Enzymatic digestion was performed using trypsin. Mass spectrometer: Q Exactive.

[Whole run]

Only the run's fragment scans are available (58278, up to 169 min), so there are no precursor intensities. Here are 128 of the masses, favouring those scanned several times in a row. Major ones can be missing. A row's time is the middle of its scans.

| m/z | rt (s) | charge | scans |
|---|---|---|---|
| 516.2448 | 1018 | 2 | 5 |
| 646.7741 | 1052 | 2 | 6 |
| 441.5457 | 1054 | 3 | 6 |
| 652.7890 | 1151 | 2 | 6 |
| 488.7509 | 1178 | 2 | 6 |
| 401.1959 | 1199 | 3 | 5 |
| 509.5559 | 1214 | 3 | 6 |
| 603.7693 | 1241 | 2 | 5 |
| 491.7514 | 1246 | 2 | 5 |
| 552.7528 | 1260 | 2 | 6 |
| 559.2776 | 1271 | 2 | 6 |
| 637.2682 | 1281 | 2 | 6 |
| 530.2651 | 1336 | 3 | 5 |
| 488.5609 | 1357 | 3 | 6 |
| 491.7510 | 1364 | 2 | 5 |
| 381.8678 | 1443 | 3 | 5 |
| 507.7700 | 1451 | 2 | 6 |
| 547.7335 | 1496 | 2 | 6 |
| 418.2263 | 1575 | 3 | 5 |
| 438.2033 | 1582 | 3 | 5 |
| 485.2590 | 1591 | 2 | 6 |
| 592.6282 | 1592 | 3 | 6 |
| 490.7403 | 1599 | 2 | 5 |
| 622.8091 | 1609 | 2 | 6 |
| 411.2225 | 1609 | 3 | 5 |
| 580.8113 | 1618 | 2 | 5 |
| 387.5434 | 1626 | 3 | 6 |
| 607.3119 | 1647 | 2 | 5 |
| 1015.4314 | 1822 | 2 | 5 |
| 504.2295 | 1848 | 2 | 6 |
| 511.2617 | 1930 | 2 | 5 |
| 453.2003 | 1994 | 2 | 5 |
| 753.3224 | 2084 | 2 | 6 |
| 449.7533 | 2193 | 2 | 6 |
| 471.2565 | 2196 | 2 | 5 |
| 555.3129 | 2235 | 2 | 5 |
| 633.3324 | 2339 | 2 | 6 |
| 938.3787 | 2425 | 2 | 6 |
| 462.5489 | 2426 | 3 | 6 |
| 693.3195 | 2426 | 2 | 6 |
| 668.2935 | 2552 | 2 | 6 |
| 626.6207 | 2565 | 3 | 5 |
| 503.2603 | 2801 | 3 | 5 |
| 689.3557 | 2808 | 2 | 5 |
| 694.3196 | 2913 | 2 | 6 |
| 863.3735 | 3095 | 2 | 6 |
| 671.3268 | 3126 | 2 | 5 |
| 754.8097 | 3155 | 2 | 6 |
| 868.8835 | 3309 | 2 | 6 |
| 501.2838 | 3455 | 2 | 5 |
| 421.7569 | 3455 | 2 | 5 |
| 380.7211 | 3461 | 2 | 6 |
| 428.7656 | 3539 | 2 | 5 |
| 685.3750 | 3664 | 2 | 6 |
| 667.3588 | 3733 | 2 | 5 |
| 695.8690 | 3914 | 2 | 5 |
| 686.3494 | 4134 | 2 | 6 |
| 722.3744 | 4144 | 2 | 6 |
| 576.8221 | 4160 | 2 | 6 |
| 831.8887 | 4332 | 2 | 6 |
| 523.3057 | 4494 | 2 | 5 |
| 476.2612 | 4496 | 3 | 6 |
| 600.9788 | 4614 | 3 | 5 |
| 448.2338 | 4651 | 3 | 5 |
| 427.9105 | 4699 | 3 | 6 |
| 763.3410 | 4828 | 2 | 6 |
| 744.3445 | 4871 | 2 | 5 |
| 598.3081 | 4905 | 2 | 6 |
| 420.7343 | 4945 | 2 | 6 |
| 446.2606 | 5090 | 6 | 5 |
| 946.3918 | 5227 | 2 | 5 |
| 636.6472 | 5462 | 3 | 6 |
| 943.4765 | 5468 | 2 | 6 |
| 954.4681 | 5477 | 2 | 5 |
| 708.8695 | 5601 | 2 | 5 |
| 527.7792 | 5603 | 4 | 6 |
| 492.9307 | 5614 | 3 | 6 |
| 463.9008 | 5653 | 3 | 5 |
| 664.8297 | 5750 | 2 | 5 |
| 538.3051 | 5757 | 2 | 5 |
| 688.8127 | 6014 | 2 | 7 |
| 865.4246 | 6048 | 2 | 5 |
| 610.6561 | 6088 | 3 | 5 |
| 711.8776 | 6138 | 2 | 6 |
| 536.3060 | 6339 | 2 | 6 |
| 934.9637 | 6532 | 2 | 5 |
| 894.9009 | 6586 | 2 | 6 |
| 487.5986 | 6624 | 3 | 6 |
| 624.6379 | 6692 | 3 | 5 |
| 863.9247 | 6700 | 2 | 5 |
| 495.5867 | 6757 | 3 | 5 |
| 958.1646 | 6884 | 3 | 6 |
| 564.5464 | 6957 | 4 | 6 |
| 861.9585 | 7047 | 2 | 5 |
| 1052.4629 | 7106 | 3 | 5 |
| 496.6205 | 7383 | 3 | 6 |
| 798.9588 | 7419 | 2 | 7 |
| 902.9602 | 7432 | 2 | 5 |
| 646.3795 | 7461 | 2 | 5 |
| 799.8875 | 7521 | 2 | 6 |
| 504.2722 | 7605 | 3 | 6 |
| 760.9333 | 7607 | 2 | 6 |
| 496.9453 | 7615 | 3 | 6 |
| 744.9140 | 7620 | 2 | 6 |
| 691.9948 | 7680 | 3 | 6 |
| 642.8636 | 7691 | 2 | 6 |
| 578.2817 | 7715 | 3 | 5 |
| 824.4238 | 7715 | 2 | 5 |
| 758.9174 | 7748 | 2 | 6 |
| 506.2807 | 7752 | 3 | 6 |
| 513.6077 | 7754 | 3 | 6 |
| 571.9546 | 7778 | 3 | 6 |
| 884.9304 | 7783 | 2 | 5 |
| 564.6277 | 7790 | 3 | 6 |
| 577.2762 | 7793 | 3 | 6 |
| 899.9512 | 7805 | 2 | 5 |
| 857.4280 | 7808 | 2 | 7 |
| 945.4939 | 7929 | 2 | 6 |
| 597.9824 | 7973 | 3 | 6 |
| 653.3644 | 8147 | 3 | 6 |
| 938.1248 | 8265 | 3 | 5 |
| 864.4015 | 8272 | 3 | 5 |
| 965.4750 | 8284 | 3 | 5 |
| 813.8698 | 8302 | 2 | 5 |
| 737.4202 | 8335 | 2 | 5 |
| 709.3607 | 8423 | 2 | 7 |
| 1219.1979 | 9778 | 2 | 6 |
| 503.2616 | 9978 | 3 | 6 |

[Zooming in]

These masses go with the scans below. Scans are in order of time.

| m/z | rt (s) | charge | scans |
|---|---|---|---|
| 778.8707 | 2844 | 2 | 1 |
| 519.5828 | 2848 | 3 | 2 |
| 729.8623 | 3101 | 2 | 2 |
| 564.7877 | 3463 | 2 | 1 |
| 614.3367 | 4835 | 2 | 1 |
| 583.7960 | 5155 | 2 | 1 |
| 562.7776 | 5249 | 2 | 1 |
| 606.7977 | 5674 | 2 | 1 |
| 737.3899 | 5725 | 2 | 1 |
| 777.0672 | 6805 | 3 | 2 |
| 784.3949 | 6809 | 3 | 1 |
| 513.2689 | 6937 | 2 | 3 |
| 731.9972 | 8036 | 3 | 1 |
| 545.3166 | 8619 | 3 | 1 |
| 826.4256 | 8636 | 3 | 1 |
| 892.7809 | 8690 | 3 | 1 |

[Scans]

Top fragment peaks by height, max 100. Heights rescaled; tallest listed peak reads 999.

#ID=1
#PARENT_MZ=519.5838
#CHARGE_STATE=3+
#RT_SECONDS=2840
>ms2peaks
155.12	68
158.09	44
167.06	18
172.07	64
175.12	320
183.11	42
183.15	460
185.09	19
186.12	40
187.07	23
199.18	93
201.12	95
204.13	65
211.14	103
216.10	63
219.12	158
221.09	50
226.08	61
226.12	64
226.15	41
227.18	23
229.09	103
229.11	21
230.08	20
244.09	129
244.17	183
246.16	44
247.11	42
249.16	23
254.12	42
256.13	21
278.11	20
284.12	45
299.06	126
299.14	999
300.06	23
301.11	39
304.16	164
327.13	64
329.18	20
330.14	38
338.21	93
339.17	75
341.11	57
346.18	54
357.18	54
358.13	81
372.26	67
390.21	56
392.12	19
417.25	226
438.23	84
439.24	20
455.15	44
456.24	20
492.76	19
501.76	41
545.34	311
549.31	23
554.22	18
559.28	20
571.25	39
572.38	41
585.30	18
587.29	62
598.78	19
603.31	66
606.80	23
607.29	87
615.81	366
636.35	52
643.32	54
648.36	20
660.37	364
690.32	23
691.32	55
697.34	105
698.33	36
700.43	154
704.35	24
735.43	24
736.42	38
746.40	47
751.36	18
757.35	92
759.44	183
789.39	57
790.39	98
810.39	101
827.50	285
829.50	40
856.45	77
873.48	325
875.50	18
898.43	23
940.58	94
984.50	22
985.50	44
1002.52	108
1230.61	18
Candidate sequences: {"YYGGNENVDKIER": "99%"}
Assignments: [(175.12, "y1"), (304.16, "y2"), (417.25, "y3"), (545.34, "y4"), (660.37, "y5"), (759.44, "y6"), (873.48, "y7"), (1002.52, "y8"), (501.76, "y8^2+"), (587.29, "y10^2+"), (1230.61, "y11"), (615.81, "y11^2+"), (697.34, "y12^2+"), (327.13, "b2"), (158.09, "y1-NH3"), (856.45, "y7-NH3"), (984.50, "y8-H2O"), (985.50, "y8-NH3"), (492.76, "y8-H2O^2+"), (606.80, "y11-H2O^2+"), (607.29, "y11-NH3^2+"), (299.14, "a2"), (172.07, "internal GN"), (216.10, "internal NE-CO"), (221.09, "internal YG"), (226.08, "internal NE-H2O"), (229.09, "internal GGN"), (244.09, "internal NE"), (278.11, "internal YGG"), (301.11, "internal GNE"), (358.13, "internal NEN")]

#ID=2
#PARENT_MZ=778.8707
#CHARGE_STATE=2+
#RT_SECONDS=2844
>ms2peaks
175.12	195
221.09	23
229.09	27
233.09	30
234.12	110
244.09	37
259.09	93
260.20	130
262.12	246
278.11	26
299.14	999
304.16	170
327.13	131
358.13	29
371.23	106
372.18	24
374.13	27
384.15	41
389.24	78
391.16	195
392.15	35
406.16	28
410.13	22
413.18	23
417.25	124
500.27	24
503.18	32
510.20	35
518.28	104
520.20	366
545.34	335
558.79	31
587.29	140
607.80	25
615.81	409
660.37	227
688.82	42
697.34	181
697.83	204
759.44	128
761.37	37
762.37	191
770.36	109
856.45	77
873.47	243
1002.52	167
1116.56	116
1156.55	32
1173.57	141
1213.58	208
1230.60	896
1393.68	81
Same neutral mass as scan 1, in a different charge state and at about the same time. Shared peaks include scan 1's y5, y6, y7, y8, y10^2+, y11, y11^2+ and y12^2+.
Candidate sequences: {"YYGGNENVDKIER": "99%"}
Assignments: [(175.12, "y1"), (304.16, "y2"), (417.25, "y3"), (545.34, "y4"), (660.37, "y5"), (759.44, "y6"), (873.47, "y7"), (1002.52, "y8"), (1116.56, "y9"), (558.79, "y9^2+"), (587.29, "y10^2+"), (1230.60, "y11"), (615.81, "y11^2+"), (1393.68, "y12"), (697.34, "y12^2+"), (327.13, "b2"), (384.15, "b3"), (856.45, "y7-NH3"), (1156.55, "y10-NH3"), (1213.58, "y11-NH3"), (688.82, "y12-NH3^2+"), (299.14, "a2"), (770.36, "p-NH3^2+"), (221.09, "internal YG"), (229.09, "internal GGN"), (244.09, "internal NE"), (278.11, "internal YGG"), (358.13, "internal NEN"), (371.23, "internal KIE"), (392.15, "internal YGGN"), (697.83, "y12^2+ isotope")]

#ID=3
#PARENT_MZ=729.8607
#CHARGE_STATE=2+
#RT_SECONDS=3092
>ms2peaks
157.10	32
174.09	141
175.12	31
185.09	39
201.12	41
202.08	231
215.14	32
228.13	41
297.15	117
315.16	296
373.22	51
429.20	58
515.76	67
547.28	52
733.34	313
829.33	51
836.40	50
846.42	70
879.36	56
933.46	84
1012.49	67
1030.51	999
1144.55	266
Candidate sequences: {"NSLNPSLGESSPTR": "99%"}
Assignments: [(175.12, "y1"), (373.22, "y3"), (547.28, "y5"), (733.34, "y7"), (846.42, "y8"), (933.46, "y9"), (1030.51, "y10"), (515.76, "y10^2+"), (1144.55, "y11"), (202.08, "b2"), (315.16, "b3"), (429.20, "b4"), (1012.49, "y10-H2O"), (297.15, "b3-H2O"), (174.09, "a2"), (157.10, "internal PS-CO"), (185.09, "internal PS"), (201.12, "internal SL"), (228.13, "internal LN")]

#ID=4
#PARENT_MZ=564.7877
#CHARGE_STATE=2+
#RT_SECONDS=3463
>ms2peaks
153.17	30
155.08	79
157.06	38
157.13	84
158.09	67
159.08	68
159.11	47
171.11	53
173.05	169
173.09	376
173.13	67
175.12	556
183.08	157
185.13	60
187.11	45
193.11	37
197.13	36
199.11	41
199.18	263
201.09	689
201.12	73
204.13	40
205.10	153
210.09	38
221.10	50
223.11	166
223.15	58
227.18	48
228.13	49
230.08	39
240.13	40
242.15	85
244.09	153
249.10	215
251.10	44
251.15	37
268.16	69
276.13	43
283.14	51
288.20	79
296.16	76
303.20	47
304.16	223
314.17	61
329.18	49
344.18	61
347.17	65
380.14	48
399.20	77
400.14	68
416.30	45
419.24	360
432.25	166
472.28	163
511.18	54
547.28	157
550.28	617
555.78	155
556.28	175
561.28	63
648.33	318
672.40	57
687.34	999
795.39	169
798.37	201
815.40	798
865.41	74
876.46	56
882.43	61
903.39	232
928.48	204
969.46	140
Candidate sequences: {"EAIQHMMIR": "99%"}
Assignments: [(175.12, "y1"), (288.20, "y2"), (419.24, "y3"), (550.28, "y4"), (687.34, "y5"), (344.18, "y5^2+"), (815.40, "y6"), (928.48, "y7"), (201.09, "b2"), (314.17, "b3"), (158.09, "y1-NH3"), (798.37, "y6-NH3"), (183.08, "b2-H2O"), (296.16, "b3-H2O"), (561.28, "b5-H2O"), (173.09, "a2"), (555.78, "p-H2O^2+"), (157.13, "internal AI-CO"), (185.13, "internal AI"), (242.15, "internal IQ"), (400.14, "internal HMM"), (556.28, "p-H2O^2+ isotope")]

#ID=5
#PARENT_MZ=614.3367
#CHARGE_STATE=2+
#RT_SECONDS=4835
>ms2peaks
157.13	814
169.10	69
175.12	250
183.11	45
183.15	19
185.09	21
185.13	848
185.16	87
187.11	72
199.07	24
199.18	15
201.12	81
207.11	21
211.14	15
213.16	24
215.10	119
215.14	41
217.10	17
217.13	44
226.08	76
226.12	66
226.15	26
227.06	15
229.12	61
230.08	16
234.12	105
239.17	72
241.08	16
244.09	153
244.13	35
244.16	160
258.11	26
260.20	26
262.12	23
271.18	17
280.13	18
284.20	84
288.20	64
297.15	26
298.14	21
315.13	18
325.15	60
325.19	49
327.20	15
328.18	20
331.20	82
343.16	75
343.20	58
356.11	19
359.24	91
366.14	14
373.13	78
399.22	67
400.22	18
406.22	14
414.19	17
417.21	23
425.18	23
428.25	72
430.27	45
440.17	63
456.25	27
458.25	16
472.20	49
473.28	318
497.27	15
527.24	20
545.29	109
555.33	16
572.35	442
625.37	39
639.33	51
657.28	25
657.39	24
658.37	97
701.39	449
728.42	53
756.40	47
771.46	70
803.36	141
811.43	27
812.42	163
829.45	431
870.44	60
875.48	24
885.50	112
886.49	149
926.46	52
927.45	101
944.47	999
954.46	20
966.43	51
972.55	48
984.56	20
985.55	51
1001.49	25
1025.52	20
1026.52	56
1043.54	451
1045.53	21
Candidate sequences: {"ALVDQEVNALR": "99%"}
Assignments: [(175.12, "y1"), (288.20, "y2"), (359.24, "y3"), (473.28, "y4"), (572.35, "y5"), (701.39, "y6"), (829.45, "y7"), (944.47, "y8"), (1043.54, "y9"), (185.13, "b2"), (284.20, "b3"), (399.22, "b4"), (271.18, "y2-NH3"), (456.25, "y4-NH3"), (555.33, "y5-NH3"), (811.43, "y7-H2O"), (812.42, "y7-NH3"), (406.22, "y7-H2O^2+"), (926.46, "y8-H2O"), (927.45, "y8-NH3"), (1025.52, "y9-H2O"), (1026.52, "y9-NH3"), (157.13, "a2"), (185.16, "internal LV-CO"), (187.11, "internal VD-CO"), (201.12, "internal EV-CO"), (213.16, "internal LV"), (215.10, "internal VD"), (229.12, "internal EV"), (244.09, "internal DQ"), (258.11, "internal QE"), (328.18, "internal LVD"), (343.16, "internal VDQ"), (373.13, "internal DQE"), (414.19, "internal EVNA"), (472.20, "internal VDQE")]

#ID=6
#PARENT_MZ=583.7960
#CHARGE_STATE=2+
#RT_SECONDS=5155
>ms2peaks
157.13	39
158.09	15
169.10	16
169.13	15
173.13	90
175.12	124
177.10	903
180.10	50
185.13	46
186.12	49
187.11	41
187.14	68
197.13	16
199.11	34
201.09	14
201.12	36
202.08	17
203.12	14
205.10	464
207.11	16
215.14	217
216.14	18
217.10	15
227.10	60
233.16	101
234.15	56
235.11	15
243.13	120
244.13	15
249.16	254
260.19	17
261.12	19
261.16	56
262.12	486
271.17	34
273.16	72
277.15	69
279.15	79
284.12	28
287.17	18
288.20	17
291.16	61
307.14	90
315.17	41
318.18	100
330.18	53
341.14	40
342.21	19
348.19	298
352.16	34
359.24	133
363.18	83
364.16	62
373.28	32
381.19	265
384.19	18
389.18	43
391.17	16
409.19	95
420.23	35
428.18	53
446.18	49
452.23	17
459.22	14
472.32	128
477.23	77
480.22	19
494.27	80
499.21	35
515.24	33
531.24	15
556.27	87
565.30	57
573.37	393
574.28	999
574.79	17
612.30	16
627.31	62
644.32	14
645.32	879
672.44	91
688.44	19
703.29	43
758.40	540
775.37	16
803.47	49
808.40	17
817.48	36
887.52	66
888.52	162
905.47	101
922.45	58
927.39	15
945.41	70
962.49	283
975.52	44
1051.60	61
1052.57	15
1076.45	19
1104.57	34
Candidate sequences: {"GFGFIAPEGGSK": "99%"}
Assignments: [(234.15, "y2"), (291.16, "y3"), (348.19, "y4"), (477.23, "y5"), (574.28, "y6"), (645.32, "y7"), (758.40, "y8"), (905.47, "y9"), (962.49, "y10"), (205.10, "b2"), (262.12, "b3"), (409.19, "b4"), (273.16, "y3-H2O"), (330.18, "y4-H2O"), (459.22, "y5-H2O"), (556.27, "y6-H2O"), (627.31, "y7-H2O"), (391.17, "b4-H2O"), (177.10, "a2"), (381.19, "a4"), (574.79, "p-H2O^2+"), (157.13, "internal IA-CO"), (169.10, "internal AP"), (185.13, "internal IA"), (199.11, "internal PE-CO"), (202.08, "internal GGS"), (227.10, "internal PE"), (233.16, "internal FI-CO"), (261.16, "internal FI"), (284.12, "internal PEG"), (318.18, "internal GFI"), (341.14, "internal PEGG"), (352.16, "internal FGF"), (428.18, "internal PEGGS")]

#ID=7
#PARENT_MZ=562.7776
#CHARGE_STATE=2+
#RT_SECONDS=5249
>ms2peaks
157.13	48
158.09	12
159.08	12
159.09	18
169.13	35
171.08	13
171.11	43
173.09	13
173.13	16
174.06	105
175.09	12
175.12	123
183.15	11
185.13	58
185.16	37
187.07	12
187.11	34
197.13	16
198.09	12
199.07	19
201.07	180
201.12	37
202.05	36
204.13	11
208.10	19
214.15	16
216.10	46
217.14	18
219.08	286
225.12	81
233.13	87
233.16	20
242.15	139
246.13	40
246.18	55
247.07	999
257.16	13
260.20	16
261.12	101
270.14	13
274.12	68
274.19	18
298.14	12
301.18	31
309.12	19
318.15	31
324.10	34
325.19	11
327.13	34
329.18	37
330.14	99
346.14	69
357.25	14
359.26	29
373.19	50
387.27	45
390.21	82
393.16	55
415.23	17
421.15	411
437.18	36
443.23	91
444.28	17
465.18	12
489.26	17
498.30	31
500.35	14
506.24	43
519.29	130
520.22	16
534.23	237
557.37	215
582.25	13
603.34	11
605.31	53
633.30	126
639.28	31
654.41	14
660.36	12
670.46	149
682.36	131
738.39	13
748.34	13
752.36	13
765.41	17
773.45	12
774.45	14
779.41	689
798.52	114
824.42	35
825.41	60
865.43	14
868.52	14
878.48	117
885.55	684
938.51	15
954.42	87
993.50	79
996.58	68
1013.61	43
Candidate sequences: {"MDVPYC[+57.0215]IVK": "99%"}
Assignments: [(246.18, "y2"), (359.26, "y3"), (519.29, "y4"), (682.36, "y5"), (779.41, "y6"), (390.21, "y6^2+"), (878.48, "y7"), (993.50, "y8"), (247.07, "b2"), (346.14, "b3"), (219.08, "a2"), (318.15, "a3"), (373.19, "internal C[+57.0215]IV"), (421.15, "internal PYC[+57.0215]"), (437.18, "internal YC[+57.0215]I"), (520.22, "internal VPYC[+57.0215]"), (534.23, "internal PYC[+57.0215]I"), (633.30, "internal PYC[+57.0215]IV")]

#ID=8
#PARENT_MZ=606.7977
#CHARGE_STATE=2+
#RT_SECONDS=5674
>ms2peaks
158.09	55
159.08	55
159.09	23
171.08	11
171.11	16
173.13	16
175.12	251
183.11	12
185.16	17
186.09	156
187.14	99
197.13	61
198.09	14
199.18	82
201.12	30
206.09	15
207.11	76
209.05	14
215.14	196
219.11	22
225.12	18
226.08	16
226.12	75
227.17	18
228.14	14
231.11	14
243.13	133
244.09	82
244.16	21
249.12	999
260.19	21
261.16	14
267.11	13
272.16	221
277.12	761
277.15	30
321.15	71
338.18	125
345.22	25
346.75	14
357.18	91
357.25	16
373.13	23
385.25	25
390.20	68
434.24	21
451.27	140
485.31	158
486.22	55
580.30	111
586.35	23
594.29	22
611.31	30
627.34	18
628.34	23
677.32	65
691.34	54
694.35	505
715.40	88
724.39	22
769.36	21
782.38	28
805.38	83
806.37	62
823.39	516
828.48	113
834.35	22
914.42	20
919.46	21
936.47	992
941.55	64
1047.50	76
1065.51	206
Candidate sequences: {"FELENELYR": "99%"}
Assignments: [(175.12, "y1"), (338.18, "y2"), (451.27, "y3"), (580.30, "y4"), (694.35, "y5"), (823.39, "y6"), (936.47, "y7"), (1065.51, "y8"), (277.12, "b2"), (390.20, "b3"), (158.09, "y1-NH3"), (321.15, "y2-NH3"), (434.24, "y3-NH3"), (677.32, "y5-NH3"), (805.38, "y6-H2O"), (1047.50, "y8-H2O"), (249.12, "a2"), (215.14, "internal EL-CO"), (225.12, "internal EL-H2O"), (226.08, "internal EN-H2O"), (243.13, "internal EL"), (244.09, "internal EN"), (357.18, "internal LEN"), (373.13, "internal ENE"), (486.22, "internal ELEN")]

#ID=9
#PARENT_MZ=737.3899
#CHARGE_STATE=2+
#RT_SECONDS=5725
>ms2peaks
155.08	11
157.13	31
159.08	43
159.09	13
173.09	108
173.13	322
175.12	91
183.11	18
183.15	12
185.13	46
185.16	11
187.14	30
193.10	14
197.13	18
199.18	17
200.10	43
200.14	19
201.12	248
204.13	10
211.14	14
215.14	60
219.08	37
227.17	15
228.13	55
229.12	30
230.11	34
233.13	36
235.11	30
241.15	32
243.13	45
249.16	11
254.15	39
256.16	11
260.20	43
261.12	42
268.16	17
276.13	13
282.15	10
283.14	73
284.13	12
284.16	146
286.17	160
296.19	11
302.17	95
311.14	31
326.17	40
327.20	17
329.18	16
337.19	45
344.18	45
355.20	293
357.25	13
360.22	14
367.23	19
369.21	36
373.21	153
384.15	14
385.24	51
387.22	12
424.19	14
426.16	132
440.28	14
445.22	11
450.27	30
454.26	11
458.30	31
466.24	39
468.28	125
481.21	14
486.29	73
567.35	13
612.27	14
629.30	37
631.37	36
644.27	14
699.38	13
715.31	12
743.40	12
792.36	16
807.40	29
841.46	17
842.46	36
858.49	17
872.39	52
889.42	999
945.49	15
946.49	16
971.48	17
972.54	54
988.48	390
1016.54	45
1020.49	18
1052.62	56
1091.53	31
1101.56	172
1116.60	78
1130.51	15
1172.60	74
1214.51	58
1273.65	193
Candidate sequences: {"TVTAIVPYYGYAR": "99%"}
Assignments: [(175.12, "y1"), (466.24, "y4"), (629.30, "y5"), (792.36, "y6"), (889.42, "y7"), (445.22, "y7^2+"), (988.48, "y8"), (1101.56, "y9"), (1172.60, "y10"), (1273.65, "y11"), (201.12, "b2"), (302.17, "b3"), (373.21, "b4"), (486.29, "b5"), (612.27, "y5-NH3"), (872.39, "y7-NH3"), (183.11, "b2-H2O"), (284.16, "b3-H2O"), (355.20, "b4-H2O"), (468.28, "b5-H2O"), (567.35, "b6-H2O"), (173.13, "a2"), (458.30, "a5"), (155.08, "internal TA-H2O"), (157.13, "internal AI-CO"), (173.09, "internal TA"), (185.13, "internal AI"), (197.13, "internal VP"), (233.13, "internal PY-CO"), (235.11, "internal YA"), (261.12, "internal PY"), (268.16, "internal TAI-H2O"), (286.17, "internal TAI"), (384.15, "internal YYG"), (385.24, "internal VTAI"), (424.19, "internal PYY"), (481.21, "internal PYYG"), (644.27, "internal PYYGY")]

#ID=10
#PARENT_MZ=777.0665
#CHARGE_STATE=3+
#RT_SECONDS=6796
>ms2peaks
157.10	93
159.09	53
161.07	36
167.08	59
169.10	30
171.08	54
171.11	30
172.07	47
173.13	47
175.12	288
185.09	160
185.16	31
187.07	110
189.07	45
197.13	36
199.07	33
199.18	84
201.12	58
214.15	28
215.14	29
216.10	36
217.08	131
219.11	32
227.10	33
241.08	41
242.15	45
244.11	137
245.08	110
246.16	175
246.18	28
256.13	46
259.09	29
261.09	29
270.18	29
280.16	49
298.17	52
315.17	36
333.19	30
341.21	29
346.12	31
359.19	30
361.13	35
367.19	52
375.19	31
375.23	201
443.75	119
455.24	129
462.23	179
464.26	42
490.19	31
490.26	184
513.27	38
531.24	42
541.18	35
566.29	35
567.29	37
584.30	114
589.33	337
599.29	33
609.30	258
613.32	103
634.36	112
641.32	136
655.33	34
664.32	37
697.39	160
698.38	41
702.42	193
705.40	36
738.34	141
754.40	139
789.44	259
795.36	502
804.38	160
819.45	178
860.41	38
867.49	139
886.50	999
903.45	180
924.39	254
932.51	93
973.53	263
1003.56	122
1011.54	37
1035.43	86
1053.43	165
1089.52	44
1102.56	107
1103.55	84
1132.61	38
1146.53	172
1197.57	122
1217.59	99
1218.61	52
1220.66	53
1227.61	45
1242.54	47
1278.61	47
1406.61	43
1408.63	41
Candidate sequences: {"APSLSQIGLGSTDESPSLVDTVR": "99%"}
Assignments: [(175.12, "y1"), (375.23, "y3"), (490.26, "y4"), (589.33, "y5"), (702.42, "y6"), (789.44, "y7"), (886.50, "y8"), (443.75, "y8^2+"), (973.53, "y9"), (1102.56, "y10"), (1217.59, "y11"), (609.30, "y11^2+"), (169.10, "b2"), (256.13, "b3"), (584.30, "b6"), (697.39, "b7"), (754.40, "b8"), (867.49, "b9"), (1011.54, "b11"), (1227.61, "b13"), (566.29, "b6-H2O"), (157.10, "internal PS-CO"), (167.08, "internal PS-H2O"), (171.11, "internal IG"), (173.13, "internal SL-CO"), (185.09, "internal PS"), (199.07, "internal TD-H2O"), (201.12, "internal SL"), (214.15, "internal QI-CO"), (216.10, "internal SQ"), (217.08, "internal TD"), (242.15, "internal QI"), (245.08, "internal DE"), (280.16, "internal PSL-H2O"), (298.17, "internal PSL"), (315.17, "internal GLGS"), (341.21, "internal IGLG"), (346.12, "internal TDE"), (359.19, "internal LGST"), (361.13, "internal GSTD"), (513.27, "internal PSLSQ"), (613.32, "internal PSLVDT")]
Probably mixed in: AFVHWYVGEGMEEGEFSEAR (3+), giving b2 219.11, y2 246.16, b4 455.24, b5 641.32, y6 738.34, y7 795.36, b6 804.38, b7 903.45, b9 1089.52, b10 1146.53, b12 1406.61

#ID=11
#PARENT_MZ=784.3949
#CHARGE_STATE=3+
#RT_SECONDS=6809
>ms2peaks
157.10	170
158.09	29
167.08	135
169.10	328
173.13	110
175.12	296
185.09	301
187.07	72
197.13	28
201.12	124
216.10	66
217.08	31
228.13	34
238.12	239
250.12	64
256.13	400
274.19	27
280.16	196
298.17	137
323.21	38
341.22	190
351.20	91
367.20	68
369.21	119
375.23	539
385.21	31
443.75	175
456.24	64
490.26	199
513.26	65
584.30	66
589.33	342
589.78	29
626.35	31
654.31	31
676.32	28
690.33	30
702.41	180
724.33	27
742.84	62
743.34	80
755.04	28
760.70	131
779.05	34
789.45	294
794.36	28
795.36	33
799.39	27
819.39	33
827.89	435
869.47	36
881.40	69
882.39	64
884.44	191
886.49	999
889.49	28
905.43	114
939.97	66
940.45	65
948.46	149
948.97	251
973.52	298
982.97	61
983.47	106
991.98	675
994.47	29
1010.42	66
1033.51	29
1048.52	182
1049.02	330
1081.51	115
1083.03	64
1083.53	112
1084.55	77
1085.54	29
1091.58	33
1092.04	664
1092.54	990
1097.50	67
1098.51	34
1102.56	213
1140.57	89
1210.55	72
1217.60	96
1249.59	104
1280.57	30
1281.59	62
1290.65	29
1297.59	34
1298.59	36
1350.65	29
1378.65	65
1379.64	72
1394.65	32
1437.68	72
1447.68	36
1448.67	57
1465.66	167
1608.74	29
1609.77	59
Candidate sequences: none found

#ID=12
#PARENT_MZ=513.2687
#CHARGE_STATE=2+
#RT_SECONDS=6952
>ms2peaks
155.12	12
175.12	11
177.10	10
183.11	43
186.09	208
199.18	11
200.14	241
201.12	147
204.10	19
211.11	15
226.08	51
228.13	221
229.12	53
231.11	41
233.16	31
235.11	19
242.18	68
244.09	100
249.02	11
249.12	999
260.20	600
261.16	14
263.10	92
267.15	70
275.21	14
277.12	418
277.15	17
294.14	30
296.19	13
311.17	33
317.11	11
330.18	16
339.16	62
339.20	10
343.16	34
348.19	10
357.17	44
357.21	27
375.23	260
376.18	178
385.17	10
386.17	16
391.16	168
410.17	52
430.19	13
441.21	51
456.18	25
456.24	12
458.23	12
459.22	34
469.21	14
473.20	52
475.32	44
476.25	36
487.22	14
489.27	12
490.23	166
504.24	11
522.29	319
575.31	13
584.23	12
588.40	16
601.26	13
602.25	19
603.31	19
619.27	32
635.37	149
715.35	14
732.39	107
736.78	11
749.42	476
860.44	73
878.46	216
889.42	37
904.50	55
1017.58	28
Candidate sequences: {"FENLFDLK": "95%"}
Assignments: [(260.20, "y2"), (375.23, "y3"), (522.29, "y4"), (635.37, "y5"), (749.42, "y6"), (878.46, "y7"), (277.12, "b2"), (391.16, "b3"), (504.24, "b4"), (242.18, "y2-H2O"), (357.21, "y3-H2O"), (732.39, "y6-NH3"), (860.44, "y7-H2O"), (249.12, "a2"), (476.25, "a4"), (200.14, "internal NL-CO"), (201.12, "internal DL-CO"), (226.08, "internal EN-H2O"), (228.13, "internal NL"), (229.12, "internal DL"), (233.16, "internal LF-CO"), (235.11, "internal FD-CO"), (244.09, "internal EN"), (261.16, "internal LF"), (263.10, "internal FD"), (339.16, "internal ENL-H2O"), (357.17, "internal ENL"), (376.18, "internal LFD"), (489.27, "internal LFDL"), (490.23, "internal NLFD")]

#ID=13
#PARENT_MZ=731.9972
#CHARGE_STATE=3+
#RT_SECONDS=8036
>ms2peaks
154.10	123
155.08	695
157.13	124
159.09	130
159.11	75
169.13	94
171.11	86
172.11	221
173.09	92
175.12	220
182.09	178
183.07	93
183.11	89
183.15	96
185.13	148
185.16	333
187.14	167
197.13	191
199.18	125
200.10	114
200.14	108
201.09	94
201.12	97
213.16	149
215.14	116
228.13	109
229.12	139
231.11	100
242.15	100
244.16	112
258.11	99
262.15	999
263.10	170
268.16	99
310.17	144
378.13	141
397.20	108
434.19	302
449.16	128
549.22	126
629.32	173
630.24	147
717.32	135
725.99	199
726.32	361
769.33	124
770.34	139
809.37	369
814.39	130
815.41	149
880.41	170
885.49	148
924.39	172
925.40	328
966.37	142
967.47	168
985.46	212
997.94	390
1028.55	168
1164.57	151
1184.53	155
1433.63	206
Candidate sequences: {"QAFDDAIAELDTLNEESYK, carrying a sodium ion in place of a proton (+21.982 Da) at an undetermined site": "40%", "none of these": "60%"}
Assignments: [(310.17, "y2"), (397.20, "y3"), (769.33, "y6"), (1433.63, "y12"), (717.32, "y12^2+"), (809.37, "y14^2+"), (924.39, "y16^2+"), (997.94, "y17^2+"), (200.10, "b2"), (182.09, "b2-H2O"), (183.07, "b2-NH3"), (630.24, "b6-H2O"), (966.37, "b9-NH3"), (172.11, "a2"), (725.99, "p-H2O^3+"), (726.32, "p-NH3^3+"), (378.13, "internal FDD"), (449.16, "internal AFDD")]

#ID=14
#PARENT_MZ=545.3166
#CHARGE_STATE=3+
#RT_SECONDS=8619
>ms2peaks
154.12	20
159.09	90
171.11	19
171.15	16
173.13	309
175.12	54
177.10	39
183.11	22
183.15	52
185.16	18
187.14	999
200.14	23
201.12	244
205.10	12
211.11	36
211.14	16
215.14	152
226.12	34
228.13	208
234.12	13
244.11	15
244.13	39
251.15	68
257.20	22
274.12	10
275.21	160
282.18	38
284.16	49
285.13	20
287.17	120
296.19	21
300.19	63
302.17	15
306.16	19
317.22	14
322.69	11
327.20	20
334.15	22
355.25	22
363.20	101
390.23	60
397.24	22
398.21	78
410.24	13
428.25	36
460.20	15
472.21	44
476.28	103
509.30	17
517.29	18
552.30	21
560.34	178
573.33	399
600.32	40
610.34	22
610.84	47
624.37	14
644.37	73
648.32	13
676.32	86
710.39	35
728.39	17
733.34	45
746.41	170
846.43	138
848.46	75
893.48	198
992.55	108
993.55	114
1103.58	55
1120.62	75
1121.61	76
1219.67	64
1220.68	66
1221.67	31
Candidate sequences: {"TLSIVQVFWGLDKK": "99%"}
Assignments: [(275.21, "y2"), (390.23, "y3"), (560.34, "y5"), (746.41, "y6"), (893.48, "y7"), (992.55, "y8"), (1219.67, "y10"), (610.34, "y10^2+"), (710.39, "y12^2+"), (215.14, "b2"), (302.17, "b3"), (257.20, "y2-H2O"), (1103.58, "y9-NH3"), (284.16, "b3-H2O"), (397.24, "b4-H2O"), (624.37, "b6-H2O"), (187.14, "a2"), (171.11, "internal GL"), (173.13, "internal LS-CO"), (183.11, "internal LS-H2O"), (200.14, "internal VQ-CO"), (201.12, "internal LS"), (228.13, "internal VQ"), (244.11, "internal WG"), (244.13, "internal DK"), (282.18, "internal SIV-H2O"), (300.19, "internal SIV"), (306.16, "internal FW-CO"), (334.15, "internal FW"), (428.25, "internal SIVQ"), (472.21, "internal WGLD"), (159.09, "imm W"), (993.55, "y8 isotope")]

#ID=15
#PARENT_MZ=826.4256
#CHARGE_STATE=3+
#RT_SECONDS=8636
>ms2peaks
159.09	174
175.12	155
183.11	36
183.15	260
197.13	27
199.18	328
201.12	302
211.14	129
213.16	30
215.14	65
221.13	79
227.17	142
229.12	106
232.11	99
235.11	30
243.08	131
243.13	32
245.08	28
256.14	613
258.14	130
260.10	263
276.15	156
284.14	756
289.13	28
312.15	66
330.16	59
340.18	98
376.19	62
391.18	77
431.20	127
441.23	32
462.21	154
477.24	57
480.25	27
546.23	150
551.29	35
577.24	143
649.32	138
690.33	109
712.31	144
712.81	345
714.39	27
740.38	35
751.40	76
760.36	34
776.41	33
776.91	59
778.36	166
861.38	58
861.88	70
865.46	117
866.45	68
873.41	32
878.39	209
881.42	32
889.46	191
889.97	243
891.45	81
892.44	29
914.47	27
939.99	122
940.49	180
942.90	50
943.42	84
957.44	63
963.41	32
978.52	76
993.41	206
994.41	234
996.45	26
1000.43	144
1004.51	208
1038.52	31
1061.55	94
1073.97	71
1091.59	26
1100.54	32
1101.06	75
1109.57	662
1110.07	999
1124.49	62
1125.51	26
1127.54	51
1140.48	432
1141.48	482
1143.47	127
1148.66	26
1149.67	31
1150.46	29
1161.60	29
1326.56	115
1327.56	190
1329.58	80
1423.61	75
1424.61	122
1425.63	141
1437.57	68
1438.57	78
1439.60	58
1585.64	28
Candidate sequences: {"VC[+57.0215]PIETPEGPNIGLINSLASFAR with a sodium ion in place of a proton (+21.982 Da); the site is not settled": "90%"}
Assignments: [(175.12, "y1"), (480.25, "y4"), (551.29, "y5"), (276.15, "y5^2+"), (751.40, "y7"), (865.46, "y8"), (978.52, "y9"), (1148.66, "y11"), (889.46, "y17^2+"), (939.99, "y18^2+"), (1004.51, "y19^2+"), (1109.57, "y21^2+"), (260.10, "b2"), (376.19, "y3-NH3"), (1101.06, "y21-NH3^2+"), (232.11, "a2"), (889.97, "y17^2+ isotope"), (940.49, "y18^2+ isotope"), (1110.07, "y21^2+ isotope"), (1149.67, "y11 isotope")]

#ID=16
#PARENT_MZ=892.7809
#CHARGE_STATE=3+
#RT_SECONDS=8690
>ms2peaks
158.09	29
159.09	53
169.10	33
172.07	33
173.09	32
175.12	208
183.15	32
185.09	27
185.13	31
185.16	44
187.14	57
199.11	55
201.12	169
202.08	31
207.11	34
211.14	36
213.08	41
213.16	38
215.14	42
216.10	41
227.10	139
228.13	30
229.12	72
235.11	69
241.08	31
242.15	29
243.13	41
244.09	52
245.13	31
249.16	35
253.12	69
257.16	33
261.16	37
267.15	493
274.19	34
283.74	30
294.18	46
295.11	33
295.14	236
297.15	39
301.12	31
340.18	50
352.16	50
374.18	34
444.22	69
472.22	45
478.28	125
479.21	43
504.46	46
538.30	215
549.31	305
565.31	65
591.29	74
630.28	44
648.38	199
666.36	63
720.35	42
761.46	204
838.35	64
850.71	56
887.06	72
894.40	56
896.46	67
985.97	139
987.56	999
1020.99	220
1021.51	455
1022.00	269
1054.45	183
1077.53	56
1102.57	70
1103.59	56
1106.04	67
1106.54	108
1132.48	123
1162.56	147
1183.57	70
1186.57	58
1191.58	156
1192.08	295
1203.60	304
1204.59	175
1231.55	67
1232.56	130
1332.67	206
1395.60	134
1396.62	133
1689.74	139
Candidate sequences: none found

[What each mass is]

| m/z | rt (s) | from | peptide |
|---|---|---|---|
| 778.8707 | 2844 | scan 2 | YYGGNENVDKIER |
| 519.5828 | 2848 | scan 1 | YYGGNENVDKIER |
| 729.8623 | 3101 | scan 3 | NSLNPSLGESSPTR |
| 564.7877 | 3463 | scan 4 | EAIQHMMIR |
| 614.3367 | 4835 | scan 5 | ALVDQEVNALR |
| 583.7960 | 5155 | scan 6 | GFGFIAPEGGSK |
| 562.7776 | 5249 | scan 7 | MDVPYC[+57.0215]IVK |
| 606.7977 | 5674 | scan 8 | FELENELYR |
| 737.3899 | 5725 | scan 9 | TVTAIVPYYGYAR |
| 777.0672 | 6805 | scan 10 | APSLSQIGLGSTDESPSLVDTVR |
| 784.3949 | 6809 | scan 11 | not assigned |
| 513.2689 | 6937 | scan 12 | FENLFDLK |
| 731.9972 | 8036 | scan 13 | QAFDDAIAELDTLNEESYK, carrying a sodium ion in place of a proton (+21.982 Da) at an undetermined site (only a guess) |
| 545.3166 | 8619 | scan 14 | TLSIVQVFWGLDKK |
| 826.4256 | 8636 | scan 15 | VC[+57.0215]PIETPEGPNIGLINSLASFAR and a sodium ion in place of a proton (+21.982 Da), position not fixed by the fragments |
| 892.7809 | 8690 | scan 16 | not assigned |